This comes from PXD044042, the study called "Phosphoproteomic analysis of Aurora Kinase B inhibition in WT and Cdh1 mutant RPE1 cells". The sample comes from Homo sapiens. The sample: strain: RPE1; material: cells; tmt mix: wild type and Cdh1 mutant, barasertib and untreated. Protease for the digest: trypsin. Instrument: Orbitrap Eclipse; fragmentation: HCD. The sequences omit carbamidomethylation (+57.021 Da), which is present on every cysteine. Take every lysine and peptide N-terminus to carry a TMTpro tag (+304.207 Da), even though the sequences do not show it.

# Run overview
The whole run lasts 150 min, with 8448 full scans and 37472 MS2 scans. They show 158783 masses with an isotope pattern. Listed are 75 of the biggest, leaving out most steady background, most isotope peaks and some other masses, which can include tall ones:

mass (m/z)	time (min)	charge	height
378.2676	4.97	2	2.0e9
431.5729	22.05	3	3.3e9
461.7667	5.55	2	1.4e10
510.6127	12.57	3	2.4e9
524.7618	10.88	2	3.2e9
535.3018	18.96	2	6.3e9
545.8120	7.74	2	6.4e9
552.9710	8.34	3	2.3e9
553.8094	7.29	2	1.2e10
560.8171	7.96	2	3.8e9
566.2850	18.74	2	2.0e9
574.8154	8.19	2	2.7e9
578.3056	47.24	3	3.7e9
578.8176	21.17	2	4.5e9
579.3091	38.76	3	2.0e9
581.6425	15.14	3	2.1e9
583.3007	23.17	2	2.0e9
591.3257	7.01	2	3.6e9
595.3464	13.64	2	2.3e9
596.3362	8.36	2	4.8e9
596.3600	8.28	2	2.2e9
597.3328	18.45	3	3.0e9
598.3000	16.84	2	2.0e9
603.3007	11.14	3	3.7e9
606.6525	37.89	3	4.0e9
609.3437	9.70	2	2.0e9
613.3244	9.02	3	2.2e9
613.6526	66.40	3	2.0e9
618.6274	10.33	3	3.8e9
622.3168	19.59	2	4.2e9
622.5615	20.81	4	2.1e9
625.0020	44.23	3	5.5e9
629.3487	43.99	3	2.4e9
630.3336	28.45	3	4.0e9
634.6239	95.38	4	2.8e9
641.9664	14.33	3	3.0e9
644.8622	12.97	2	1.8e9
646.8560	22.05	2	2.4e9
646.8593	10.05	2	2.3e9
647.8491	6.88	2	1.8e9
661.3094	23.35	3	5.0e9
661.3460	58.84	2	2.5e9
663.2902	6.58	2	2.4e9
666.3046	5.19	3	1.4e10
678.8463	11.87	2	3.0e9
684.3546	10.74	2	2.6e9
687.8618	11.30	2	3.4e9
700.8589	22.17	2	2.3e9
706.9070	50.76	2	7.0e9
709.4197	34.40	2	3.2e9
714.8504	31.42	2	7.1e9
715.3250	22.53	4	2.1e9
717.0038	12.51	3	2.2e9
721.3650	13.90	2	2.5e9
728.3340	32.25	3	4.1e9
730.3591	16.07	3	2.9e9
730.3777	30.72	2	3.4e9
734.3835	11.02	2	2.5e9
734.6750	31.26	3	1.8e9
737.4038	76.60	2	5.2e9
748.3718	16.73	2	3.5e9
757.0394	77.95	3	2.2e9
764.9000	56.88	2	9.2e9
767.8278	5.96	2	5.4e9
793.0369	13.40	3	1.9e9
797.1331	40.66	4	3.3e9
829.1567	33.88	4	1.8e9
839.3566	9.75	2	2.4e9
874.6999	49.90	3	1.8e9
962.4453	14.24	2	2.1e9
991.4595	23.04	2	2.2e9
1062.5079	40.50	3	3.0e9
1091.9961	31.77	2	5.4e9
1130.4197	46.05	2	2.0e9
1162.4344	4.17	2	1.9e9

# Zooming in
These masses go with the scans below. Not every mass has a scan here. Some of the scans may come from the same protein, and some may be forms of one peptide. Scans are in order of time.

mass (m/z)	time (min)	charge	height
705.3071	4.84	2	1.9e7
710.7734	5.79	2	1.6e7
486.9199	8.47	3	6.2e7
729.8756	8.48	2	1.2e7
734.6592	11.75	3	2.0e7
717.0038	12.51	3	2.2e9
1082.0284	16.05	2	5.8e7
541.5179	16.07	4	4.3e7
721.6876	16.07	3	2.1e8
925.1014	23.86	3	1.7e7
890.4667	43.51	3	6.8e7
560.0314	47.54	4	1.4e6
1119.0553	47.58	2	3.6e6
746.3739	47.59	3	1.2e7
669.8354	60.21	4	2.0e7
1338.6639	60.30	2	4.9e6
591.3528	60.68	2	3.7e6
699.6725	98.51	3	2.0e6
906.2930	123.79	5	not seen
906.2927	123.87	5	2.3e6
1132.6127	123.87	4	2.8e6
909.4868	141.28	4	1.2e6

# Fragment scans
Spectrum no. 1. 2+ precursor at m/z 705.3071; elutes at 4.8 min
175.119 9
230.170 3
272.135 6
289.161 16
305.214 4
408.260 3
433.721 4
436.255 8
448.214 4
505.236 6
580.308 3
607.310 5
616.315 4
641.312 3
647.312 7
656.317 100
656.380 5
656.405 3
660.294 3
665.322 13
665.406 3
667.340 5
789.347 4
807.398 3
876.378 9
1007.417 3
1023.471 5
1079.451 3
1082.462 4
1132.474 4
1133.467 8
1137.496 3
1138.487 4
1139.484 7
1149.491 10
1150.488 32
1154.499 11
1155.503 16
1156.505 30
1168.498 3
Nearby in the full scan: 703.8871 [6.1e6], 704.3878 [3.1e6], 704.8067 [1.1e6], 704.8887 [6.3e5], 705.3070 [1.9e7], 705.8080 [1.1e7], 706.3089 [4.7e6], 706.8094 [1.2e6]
Proposed peptide: MSGSAS[Phospho]SENR, fairly high
From: Trans-Golgi network integral membrane protein 2 (TGOLN2, O43493)
Assignments: {"precursor-H3PO4++": 656.317, "y2+": 289.161, "y1+": 175.119, "y9-H3PO4+": 876.378, "b1+": 436.255, "y4+": 505.236, "y2-NH3+": 272.135, "b4+": 667.340, "b8-H3PO4+": 1023.471, "tag ion": 305.214, "y8-H3PO4+": 789.347, "a1+": 408.260, "b3+": 580.308, "b6-H3PO4+": 807.398}

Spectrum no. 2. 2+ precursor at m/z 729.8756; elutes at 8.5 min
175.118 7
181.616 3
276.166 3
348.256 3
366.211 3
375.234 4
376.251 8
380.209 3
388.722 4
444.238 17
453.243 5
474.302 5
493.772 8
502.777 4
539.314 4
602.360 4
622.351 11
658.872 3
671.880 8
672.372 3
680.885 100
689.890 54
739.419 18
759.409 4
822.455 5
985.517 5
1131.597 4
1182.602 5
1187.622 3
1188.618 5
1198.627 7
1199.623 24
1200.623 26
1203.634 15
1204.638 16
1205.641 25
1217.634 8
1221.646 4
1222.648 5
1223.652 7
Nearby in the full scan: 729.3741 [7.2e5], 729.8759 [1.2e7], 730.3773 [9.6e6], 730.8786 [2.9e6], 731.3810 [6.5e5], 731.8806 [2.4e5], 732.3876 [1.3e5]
Proposed peptide: AYT[Phospho]HQVVTR, high
From: Cyclin-dependent kinase 7 (CDK7, P50613)
Assignments: {"precursor-H3PO4++": 680.885, "y6+": 739.419, "b5-H3PO4++": 444.238, "b3-H3PO4+": 622.351, "b1+": 376.251, "b6-H3PO4++": 493.772, "y1+": 175.118, "y7-H3PO4+": 822.455, "y8-H3PO4+": 985.517, "y4+": 474.302, "b4-H3PO4+": 759.409, "b2+": 539.314, "y3+": 375.234, "y5+": 602.360, "b4-H3PO4++": 380.209, "y2+": 276.166, "a1+": 348.256}

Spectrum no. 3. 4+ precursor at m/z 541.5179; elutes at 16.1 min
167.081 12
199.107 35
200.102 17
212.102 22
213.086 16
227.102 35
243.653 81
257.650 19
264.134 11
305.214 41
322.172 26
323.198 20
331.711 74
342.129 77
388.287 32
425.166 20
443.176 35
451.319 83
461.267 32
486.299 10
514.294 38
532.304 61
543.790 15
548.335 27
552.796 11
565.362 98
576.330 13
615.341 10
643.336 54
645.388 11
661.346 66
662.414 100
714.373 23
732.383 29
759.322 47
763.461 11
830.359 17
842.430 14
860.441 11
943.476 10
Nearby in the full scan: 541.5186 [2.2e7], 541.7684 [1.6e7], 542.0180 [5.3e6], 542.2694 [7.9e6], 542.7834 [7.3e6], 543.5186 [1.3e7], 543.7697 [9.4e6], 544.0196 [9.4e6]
Proposed peptide: SS[Phospho]AEAQTPEDTPNK, medium; S[Phospho]SAEAQTPEDTPNK, very low
Localization is not certain.
From: Trans-Golgi network integral membrane protein 2 (TGOLN2, O43493)
Assignments (best match): {"y3+": 662.414, "y2+": 565.362, "y1+": 451.319, "PED internal": 342.129, "y3++": 331.711, "b4-H3PO4+": 661.346, "b3-H3PO4+": 532.304, "b4+": 759.322, "tag ion": 305.214, "PE internal": 227.102, "TPED internal": 443.176, "TP internal": 199.107, "b2-H3PO4+": 461.267, "b5-H3PO4+": 732.383, "y2-NH3+": 548.335, "PN internal": 212.102, "y3-NH3++": 323.198, "b5+": 830.359, "AQ internal": 200.102, "y7-H2O++": 543.790, "y7++": 552.796, "y4+": 763.461, "b6-H3PO4+": 860.441, "y3-NH3+": 645.388}

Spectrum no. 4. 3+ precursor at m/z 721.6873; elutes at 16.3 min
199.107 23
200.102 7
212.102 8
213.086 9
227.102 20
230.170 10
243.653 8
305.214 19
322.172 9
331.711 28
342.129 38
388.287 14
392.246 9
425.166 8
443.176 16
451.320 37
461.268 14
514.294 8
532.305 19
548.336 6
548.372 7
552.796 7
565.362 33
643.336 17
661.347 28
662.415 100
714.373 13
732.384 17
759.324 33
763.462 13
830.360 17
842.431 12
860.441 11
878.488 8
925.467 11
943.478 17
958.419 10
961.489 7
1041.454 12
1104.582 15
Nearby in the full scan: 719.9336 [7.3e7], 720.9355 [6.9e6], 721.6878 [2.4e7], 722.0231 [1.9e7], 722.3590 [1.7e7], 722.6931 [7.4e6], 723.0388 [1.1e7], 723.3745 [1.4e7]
Proposed peptide: SS[Phospho]AEAQTPEDTPNK, fairly high
From: Trans-Golgi network integral membrane protein 2 (TGOLN2, O43493)
Assignments: {"y3+": 662.415, "PED internal": 342.129, "y1+": 451.320, "y2+": 565.362, "b4+": 759.324, "b4-H3PO4+": 661.347, "y3++": 331.711, "TP internal": 199.107, "PE internal": 227.102, "b3-H3PO4+": 532.305, "tag ion": 305.214, "b5-H3PO4+": 732.384, "b5+": 830.360, "TPED internal": 443.176, "y7+": 1104.582, "b2-H3PO4+": 461.268, "y4+": 763.462, "b7-H2O+": 1041.454, "b6-H3PO4+": 860.441, "b6+": 958.419, "b1+": 392.246, "y5+": 878.488, "PN internal": 212.102, "AQ internal": 200.102, "y7++": 552.796, "b7-H3PO4+": 961.489, "y2-NH3+": 548.336}

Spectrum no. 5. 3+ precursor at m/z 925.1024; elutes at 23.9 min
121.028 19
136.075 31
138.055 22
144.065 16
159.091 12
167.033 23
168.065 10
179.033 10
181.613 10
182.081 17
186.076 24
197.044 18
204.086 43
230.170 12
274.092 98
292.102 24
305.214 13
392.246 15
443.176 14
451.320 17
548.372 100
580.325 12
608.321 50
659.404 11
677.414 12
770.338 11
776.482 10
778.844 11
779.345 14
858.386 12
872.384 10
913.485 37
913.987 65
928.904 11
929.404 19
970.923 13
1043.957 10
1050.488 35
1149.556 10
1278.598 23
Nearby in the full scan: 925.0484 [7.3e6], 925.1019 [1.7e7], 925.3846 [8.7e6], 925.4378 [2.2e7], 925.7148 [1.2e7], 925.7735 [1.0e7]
Proposed peptide: SSEPTEDVEPK with O-linked sugar of composition HexNAc1Hex1NeuAc2 (+947.323 Da); the site is not settled, fairly high
From: Trans-Golgi network integral membrane protein 2 (TGOLN2, O43493)
Assignments: {"y2+": 548.372, "oxonium NeuAc-H2O": 274.092, "Y0++ isotope": 913.987, "b3+": 608.321, "oxonium HexNAc": 204.086, "Y0++": 913.485, "b7+": 1050.488, "oxonium HexNAc-H2O": 186.076, "oxonium NeuAc": 292.102, "b9+": 1278.598, "oxonium HexNAc fragment": 138.055, "y1+": 451.320, "oxonium HexNAc fragment": 144.065, "b1+": 392.246, "PTED internal": 443.176, "tag ion": 305.214, "a3+": 580.325, "y3+": 677.414, "y3-H2O+": 659.404, "b8+": 1149.556, "oxonium HexNAc-2H2O": 168.065, "y4+": 776.482}

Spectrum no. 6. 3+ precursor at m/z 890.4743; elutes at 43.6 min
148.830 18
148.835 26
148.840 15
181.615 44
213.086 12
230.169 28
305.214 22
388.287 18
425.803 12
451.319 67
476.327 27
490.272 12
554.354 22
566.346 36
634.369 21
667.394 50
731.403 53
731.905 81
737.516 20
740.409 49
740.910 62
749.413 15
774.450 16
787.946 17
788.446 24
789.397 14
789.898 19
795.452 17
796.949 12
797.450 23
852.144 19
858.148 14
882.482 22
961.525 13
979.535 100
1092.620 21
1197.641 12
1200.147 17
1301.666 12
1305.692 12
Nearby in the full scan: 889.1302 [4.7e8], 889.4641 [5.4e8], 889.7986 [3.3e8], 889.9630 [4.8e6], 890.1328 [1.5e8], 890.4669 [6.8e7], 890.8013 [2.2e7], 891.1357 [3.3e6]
Proposed peptide: KLTSS[Phospho]CPDLPSQTDK, low; KLTS[Phospho]SCPDLPSQTDK, low
Localization is not certain.
From: Syntaxin-17 (STX17, P56962)
Assignments (best match): {"y6+": 979.535, "y1+": 451.319, "b8-H3PO4++ isotope": 740.910, "y3+": 667.394, "b8-H3PO4++": 740.409, "y2+": 566.346, "b3++": 476.327, "b9-H3PO4++ isotope": 797.450, "y5+": 882.482, "b5-H3PO4++": 554.354, "tag ion": 305.214, "b6-H3PO4++": 634.369, "y7+": 1092.620, "b1+": 737.516, "b8++ isotope": 789.898, "y4+": 795.452, "b8++": 789.397, "y6-H2O+": 961.525, "b9-H3PO4++": 796.949, "b2++": 425.803, "PD internal": 213.086, "y6++": 490.272}

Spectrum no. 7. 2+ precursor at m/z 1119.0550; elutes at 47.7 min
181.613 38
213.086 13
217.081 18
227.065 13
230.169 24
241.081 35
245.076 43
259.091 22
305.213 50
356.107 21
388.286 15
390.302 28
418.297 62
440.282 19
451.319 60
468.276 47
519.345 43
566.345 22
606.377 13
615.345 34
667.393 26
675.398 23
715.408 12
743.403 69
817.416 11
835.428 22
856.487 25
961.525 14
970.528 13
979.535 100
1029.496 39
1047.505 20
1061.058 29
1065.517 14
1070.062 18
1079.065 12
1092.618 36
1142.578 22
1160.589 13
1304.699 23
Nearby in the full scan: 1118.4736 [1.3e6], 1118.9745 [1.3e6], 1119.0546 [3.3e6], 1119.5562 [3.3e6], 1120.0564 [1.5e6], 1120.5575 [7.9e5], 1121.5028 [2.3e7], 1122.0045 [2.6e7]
Proposed peptide: LTSS[Phospho]CPDLPSQTDK, fairly high
From: Syntaxin-17 (STX17, P56962)
Assignments: {"y6+": 979.535, "b1+": 418.297, "y1+": 451.319, "tag ion": 305.213, "b2+": 519.345, "y7+": 1092.618, "a1+": 390.302, "y3+": 667.393, "b4-H3PO4+": 675.398, "y9+": 1304.699, "b5-H3PO4+": 835.428, "y2+": 566.345, "b7-H3PO4+": 1047.505, "TD internal": 217.081, "precursor-H3PO4++": 1070.062, "y6-H2O+": 961.525, "b8-H3PO4+": 1160.589, "b3+": 606.377, "PD internal": 213.086}

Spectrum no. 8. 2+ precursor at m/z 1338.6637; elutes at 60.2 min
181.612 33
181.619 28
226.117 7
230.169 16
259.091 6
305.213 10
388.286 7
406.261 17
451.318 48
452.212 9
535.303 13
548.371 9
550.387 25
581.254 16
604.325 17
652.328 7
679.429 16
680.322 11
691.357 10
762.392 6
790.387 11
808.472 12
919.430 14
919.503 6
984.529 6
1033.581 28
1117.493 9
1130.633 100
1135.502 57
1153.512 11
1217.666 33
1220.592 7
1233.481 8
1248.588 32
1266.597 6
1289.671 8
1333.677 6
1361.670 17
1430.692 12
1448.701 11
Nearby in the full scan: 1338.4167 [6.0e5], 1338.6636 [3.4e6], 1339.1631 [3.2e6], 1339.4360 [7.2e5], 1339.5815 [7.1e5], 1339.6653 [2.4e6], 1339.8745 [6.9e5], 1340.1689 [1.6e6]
Proposed peptide: TES[Phospho]GEETDLISPPQEEVK, high
From: Trans-Golgi network integral membrane protein 2 (TGOLN2, O43493)
Assignments: {"y7+": 1130.633, "b8-H3PO4+": 1135.502, "y1+": 451.318, "y8+": 1217.666, "b9-H3PO4+": 1248.588, "y6+": 1033.581, "y2+": 550.387, "b1+": 406.261, "b3-H3PO4+": 604.325, "b10-H3PO4+": 1361.670, "y3+": 679.429, "PPQEE internal": 581.254, "b6-H3PO4+": 919.430, "b2+": 535.303, "y4+": 808.472, "b11-H3PO4+": 1448.701, "b5-H3PO4+": 790.387, "PPQEEV internal": 680.322, "tag ion": 305.213, "PPQE internal": 452.212, "precursor-H3PO4++": 1289.671, "b8+": 1233.481, "PQ internal": 226.117, "y5-NH3+": 919.503, "EE internal": 259.091}

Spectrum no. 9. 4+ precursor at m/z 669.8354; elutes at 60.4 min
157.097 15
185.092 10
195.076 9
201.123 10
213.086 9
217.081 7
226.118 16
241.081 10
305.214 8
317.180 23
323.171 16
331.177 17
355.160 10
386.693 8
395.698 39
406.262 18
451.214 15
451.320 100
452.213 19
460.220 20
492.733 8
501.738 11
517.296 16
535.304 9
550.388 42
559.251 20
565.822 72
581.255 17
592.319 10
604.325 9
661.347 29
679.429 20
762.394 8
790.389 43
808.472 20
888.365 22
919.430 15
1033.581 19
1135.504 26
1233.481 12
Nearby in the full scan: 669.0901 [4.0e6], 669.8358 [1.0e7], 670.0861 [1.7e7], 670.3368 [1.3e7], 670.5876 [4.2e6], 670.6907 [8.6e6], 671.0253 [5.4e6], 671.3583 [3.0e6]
The same neutral mass as scan 8, in a different charge state and at about the same time. The peaks in common include scan 8's b1+, b2+, b8+, y1+, y2+, y3+, y4+ and y6+.
Proposed peptide: TES[Phospho]GEETDLISPPQEEVK, high
From: Trans-Golgi network integral membrane protein 2 (TGOLN2, O43493)
Assignments: {"y1+": 451.320, "y7++": 565.822, "b5-H3PO4+": 790.389, "y2+": 550.388, "b4-H3PO4+": 661.347, "b8-H3PO4+": 1135.504, "b5+": 888.365, "y3+": 679.429, "y4+": 808.472, "PPQE internal": 452.213, "y6+": 1033.581, "b1+": 406.262, "PPQEE internal": 581.255, "y6++": 517.296, "PPQ internal": 323.171, "PQ internal": 226.118, "SP-CO internal": 157.097, "b6-H3PO4+": 919.430, "b8+": 1233.481, "SP internal": 185.092, "PQE internal": 355.160, "IS internal": 201.123, "b3-H3PO4+": 604.325, "b2+": 535.304, "tag ion": 305.214, "TD internal": 217.081}

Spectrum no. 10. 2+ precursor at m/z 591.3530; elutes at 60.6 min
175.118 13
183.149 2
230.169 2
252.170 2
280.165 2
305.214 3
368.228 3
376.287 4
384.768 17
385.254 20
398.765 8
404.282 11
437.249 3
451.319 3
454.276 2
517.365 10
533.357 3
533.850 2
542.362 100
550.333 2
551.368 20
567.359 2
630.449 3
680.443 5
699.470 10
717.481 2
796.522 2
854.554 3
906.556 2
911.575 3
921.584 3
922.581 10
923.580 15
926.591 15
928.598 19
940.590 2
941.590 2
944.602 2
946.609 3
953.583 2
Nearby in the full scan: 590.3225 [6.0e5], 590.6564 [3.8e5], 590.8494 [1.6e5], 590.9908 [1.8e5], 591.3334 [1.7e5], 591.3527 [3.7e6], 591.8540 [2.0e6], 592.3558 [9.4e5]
Proposed peptide: VLLS[Phospho]PIR, high
From: Rho GTPase-activating protein 31 (ARHGAP31, Q2M1Z3)
Assignments: {"precursor-H3PO4++": 542.362, "y3+": 385.254, "y1+": 175.118, "b1+": 404.282, "b2+": 517.365, "b4-H3PO4+": 699.470, "y6-H3PO4+": 680.443, "a1+": 376.287, "tag ion": 305.214, "b3+": 630.449, "y3-NH3+": 368.228, "y4-H3PO4+": 454.276, "y5-H3PO4+": 567.359, "b5-H3PO4+": 796.522}

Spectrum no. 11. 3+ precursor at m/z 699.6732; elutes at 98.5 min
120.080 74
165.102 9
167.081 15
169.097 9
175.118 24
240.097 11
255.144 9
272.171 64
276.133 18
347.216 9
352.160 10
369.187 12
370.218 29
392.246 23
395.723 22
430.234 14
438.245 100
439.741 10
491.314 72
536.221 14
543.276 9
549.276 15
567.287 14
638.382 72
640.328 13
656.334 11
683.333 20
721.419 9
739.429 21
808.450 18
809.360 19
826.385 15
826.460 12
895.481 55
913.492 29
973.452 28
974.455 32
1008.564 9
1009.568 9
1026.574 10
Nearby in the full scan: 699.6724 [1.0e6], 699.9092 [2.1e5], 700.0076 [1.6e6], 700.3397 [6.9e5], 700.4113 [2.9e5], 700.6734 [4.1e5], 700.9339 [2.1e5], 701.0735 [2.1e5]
Proposed peptide: SVFTSSLFQMEPS[Phospho]PR, high
From: Rho GTPase-activating protein 31 (ARHGAP31, Q2M1Z3)
Assignments: {"y4-H3PO4+": 438.245, "imm(F)": 120.080, "b2+": 491.314, "b3+": 638.382, "y2+": 272.171, "b6-H2O+": 895.481, "y8-H3PO4+ isotope": 974.455, "b6+": 913.492, "y8-H3PO4+": 973.452, "y1+": 175.118, "b1+": 392.246, "b4+": 739.429, "FQ internal": 276.133, "b5-H2O+": 808.450, "y7-H3PO4+": 826.385, "y5-H3PO4+": 567.287, "y4+": 536.221, "b5+": 826.460, "b7+": 1026.574, "b7-H2O+": 1008.564, "b7-H2O+ isotope": 1009.568, "y2-NH3+": 255.144, "b4-H2O+": 721.419}

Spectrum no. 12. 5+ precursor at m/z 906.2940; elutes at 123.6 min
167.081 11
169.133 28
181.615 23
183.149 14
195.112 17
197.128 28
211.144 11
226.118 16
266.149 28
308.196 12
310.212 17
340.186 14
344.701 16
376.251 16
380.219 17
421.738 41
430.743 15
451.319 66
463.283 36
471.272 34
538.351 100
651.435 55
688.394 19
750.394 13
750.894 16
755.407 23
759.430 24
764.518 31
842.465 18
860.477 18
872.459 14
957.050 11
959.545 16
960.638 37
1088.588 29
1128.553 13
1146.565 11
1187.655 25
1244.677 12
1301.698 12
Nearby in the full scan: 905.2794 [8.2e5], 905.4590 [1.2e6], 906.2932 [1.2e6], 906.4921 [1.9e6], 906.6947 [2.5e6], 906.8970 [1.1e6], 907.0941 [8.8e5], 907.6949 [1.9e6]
Proposed peptide: ASPQATVEVGGPGNLS[Phospho]PPLPPAPPPPTPLEESTPVLLSK, very low; ASPQATVEVGGPGNLSPPLPPAPPPPTPLEEST[Phospho]PVLLSK, very low; ASPQATVEVGGPGNLSPPLPPAPPPPT[Phospho]PLEESTPVLLSK, very low; ASPQATVEVGGPGNLSPPLPPAPPPPTPLEES[Phospho]TPVLLSK, very low
Localization is not certain.
From: Rho GTPase-activating protein 31 (ARHGAP31, Q2M1Z3)
Assignments (best match): {"y2+": 538.351, "y1+": 451.319, "y3+": 651.435, "y6+": 960.638, "b2+": 463.283, "y4+": 764.518, "b8+": 1088.588, "PV internal": 197.128, "PV-CO internal": 169.133, "PPA internal": 266.149, "b9+": 1187.655, "b5+": 759.430, "b4+": 688.394, "b6+": 860.477, "b6-H2O+": 842.465, "PP internal": 195.112, "PVL internal": 310.212, "b1+": 376.251, "PQ internal": 226.118, "b7+": 959.545, "PL-CO internal": 183.149, "PLE internal": 340.186, "b10+": 1244.677, "b11+": 1301.698, "PPL internal": 308.196, "PL internal": 211.144}

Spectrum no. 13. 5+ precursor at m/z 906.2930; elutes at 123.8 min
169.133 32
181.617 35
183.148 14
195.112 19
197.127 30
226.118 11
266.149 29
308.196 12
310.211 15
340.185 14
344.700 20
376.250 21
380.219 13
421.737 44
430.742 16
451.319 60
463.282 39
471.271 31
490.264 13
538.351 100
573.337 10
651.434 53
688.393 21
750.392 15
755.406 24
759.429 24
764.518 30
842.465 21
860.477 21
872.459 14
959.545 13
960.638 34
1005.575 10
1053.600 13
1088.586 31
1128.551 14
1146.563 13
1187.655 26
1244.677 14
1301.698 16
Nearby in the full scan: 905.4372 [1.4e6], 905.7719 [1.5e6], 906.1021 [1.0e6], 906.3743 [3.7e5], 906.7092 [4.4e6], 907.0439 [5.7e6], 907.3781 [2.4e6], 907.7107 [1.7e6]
Proposed peptide: ASPQATVEVGGPGNLS[Phospho]PPLPPAPPPPTPLEESTPVLLSK, low; ASPQATVEVGGPGNLSPPLPPAPPPPTPLEEST[Phospho]PVLLSK, very low; ASPQATVEVGGPGNLSPPLPPAPPPPTPLEES[Phospho]TPVLLSK, very low; ASPQATVEVGGPGNLSPPLPPAPPPPT[Phospho]PLEESTPVLLSK, very low
Localization is not certain.
From: Rho GTPase-activating protein 31 (ARHGAP31, Q2M1Z3)
Assignments (best match): {"y2+": 538.351, "y1+": 451.319, "y3+": 651.434, "b2+": 463.282, "y6+": 960.638, "PV-CO internal": 169.133, "b8+": 1088.586, "y4+": 764.518, "PV internal": 197.127, "PPA internal": 266.149, "b9+": 1187.655, "b5+": 759.429, "b6-H2O+": 842.465, "b6+": 860.477, "b4+": 688.393, "b1+": 376.250, "PP internal": 195.112, "b11+": 1301.698, "PVL internal": 310.211, "b10+": 1244.677, "PLE internal": 340.185, "b7+": 959.545, "y17++": 1053.600, "PPPPT internal": 490.264, "PPL internal": 308.196, "PQ internal": 226.118, "PPLPPA internal": 573.337}

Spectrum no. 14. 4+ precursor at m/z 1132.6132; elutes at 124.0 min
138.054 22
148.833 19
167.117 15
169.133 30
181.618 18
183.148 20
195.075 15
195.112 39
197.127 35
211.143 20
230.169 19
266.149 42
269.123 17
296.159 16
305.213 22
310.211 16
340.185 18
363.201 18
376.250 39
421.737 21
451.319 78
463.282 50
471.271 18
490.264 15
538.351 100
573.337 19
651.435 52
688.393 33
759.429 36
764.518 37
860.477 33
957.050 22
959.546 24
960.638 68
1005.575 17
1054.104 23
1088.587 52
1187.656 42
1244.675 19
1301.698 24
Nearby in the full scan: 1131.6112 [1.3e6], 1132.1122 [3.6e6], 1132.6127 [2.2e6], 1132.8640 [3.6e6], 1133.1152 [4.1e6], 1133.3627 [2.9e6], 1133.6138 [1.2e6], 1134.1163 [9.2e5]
Proposed peptide: ASPQATVEVGGPGNLSPPLPPAPPPPTPLEEST[Phospho]PVLLSK, very low; ASPQATVEVGGPGNLS[Phospho]PPLPPAPPPPTPLEESTPVLLSK, very low; ASPQATVEVGGPGNLSPPLPPAPPPPTPLEES[Phospho]TPVLLSK, very low; ASPQATVEVGGPGNLSPPLPPAPPPPT[Phospho]PLEESTPVLLSK, very low
Localization is not certain.
From: Rho GTPase-activating protein 31 (ARHGAP31, Q2M1Z3)
Assignments (best match): {"y2+": 538.351, "y1+": 451.319, "y6+": 960.638, "b8+": 1088.587, "y3+": 651.435, "b2+": 463.282, "PPA internal": 266.149, "b9+": 1187.656, "PP internal": 195.112, "b1+": 376.250, "y4+": 764.518, "b5+": 759.429, "PV internal": 197.127, "b6+": 860.477, "b4+": 688.393, "PV-CO internal": 169.133, "b11+": 1301.698, "b7+": 959.546, "tag ion": 305.213, "PL internal": 211.143, "PL-CO internal": 183.148, "PPLPPA internal": 573.337, "b10+": 1244.675, "PLE internal": 340.185, "PPAP internal": 363.201, "PGN internal": 269.123, "PVL internal": 310.211, "PPT internal": 296.159, "PPPPT internal": 490.264, "PP-CO internal": 167.117}

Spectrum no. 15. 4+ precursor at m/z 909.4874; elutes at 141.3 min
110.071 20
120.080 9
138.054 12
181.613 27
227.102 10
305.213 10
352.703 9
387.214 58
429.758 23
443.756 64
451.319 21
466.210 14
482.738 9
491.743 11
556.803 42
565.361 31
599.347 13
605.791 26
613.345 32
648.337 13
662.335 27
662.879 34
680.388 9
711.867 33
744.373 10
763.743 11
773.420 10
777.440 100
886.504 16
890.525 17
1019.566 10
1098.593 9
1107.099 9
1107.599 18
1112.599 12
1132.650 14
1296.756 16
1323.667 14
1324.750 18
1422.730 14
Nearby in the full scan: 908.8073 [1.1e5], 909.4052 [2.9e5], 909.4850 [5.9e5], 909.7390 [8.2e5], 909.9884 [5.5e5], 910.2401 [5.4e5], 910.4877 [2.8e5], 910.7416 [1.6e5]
Proposed peptide: RENS[Phospho]LPEIVPPMGTLFHTVLELPDNK, high
From: Rho GTPase-activating protein 31 (ARHGAP31, Q2M1Z3)
Assignments: {"y4+": 777.440, "b5-H3PO4++": 443.756, "b4-H3PO4++": 387.214, "b7-H3PO4++": 556.803, "b9-H3PO4++": 662.879, "b9++": 711.867, "b8-H3PO4++": 613.345, "y2+": 565.361, "b8++": 662.335, "b7++": 605.791, "y1+": 451.319, "imm(H)": 110.071, "y17++ isotope": 1107.599, "b9-H3PO4+": 1324.750, "y5+": 890.525, "b5-H3PO4+": 886.504, "b9+": 1422.730, "y7+": 1132.650, "b8+": 1323.667, "b7-H3PO4+": 1112.599, "tag ion": 305.213, "y6+": 1019.566, "PE internal": 227.102, "b4-H3PO4+": 773.420, "y17-NH3++": 1098.593, "y17++": 1107.099, "y3+": 680.388, "b3++": 352.703, "imm(F)": 120.080}

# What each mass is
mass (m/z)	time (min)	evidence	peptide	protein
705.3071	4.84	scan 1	MSGSAS[Phospho]SENR	TGOLN2
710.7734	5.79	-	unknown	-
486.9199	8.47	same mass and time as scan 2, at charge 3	AYT[Phospho]HQVVTR	CDK7
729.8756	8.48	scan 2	AYT[Phospho]HQVVTR	CDK7
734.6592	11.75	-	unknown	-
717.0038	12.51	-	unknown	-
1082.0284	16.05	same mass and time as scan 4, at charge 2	SS[Phospho]AEAQTPEDTPNK	TGOLN2
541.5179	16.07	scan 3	SS[Phospho]AEAQTPEDTPNK (site uncertain)	TGOLN2
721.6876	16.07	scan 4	SS[Phospho]AEAQTPEDTPNK	TGOLN2
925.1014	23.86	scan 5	SSEPTEDVEPK and O-linked sugar of composition HexNAc1Hex1NeuAc2 (+947.323 Da), position not fixed by the fragments	TGOLN2
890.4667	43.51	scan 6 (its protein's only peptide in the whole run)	KLTSS[Phospho]CPDLPSQTDK (site uncertain)	STX17 (rests on one peptide)
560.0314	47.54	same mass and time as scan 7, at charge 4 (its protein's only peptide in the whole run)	LTSS[Phospho]CPDLPSQTDK	STX17 (rests on one peptide)
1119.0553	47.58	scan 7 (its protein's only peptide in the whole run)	LTSS[Phospho]CPDLPSQTDK	STX17 (rests on one peptide)
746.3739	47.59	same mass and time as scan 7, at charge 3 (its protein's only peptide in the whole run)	LTSS[Phospho]CPDLPSQTDK	STX17 (rests on one peptide)
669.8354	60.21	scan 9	TES[Phospho]GEETDLISPPQEEVK	TGOLN2
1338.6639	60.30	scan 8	TES[Phospho]GEETDLISPPQEEVK	TGOLN2
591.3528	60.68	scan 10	VLLS[Phospho]PIR	ARHGAP31
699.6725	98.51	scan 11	SVFTSSLFQMEPS[Phospho]PR	ARHGAP31
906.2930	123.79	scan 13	ASPQATVEVGGPGNLS[Phospho]PPLPPAPPPPTPLEESTPVLLSK (site uncertain)	ARHGAP31
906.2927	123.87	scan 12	ASPQATVEVGGPGNLS[Phospho]PPLPPAPPPPTPLEESTPVLLSK (site uncertain)	ARHGAP31
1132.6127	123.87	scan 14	ASPQATVEVGGPGNLSPPLPPAPPPPTPLEEST[Phospho]PVLLSK (site uncertain)	ARHGAP31
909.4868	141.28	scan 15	RENS[Phospho]LPEIVPPMGTLFHTVLELPDNK	ARHGAP31

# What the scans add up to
- Scans 1, 3, 4, 5, 8 and 9: 4 peptides of Trans-Golgi network integral membrane protein 2 (TGOLN2, O43493). These scans cover residues 70-83, 296-324 and 346-355 of its 437 residues.
- Scans 6 and 7: 2 peptides of Syntaxin-17 (STX17, P56962). These scans cover residues 285-299 of its 302 residues.
- Scans 10, 11, 12, 13, 14 and 15: 4 peptides of Rho GTPase-activating protein 31 (ARHGAP31, Q2M1Z3). These scans cover residues 269-294, 464-478, 763-801 and 1371-1377 of its 1444 residues.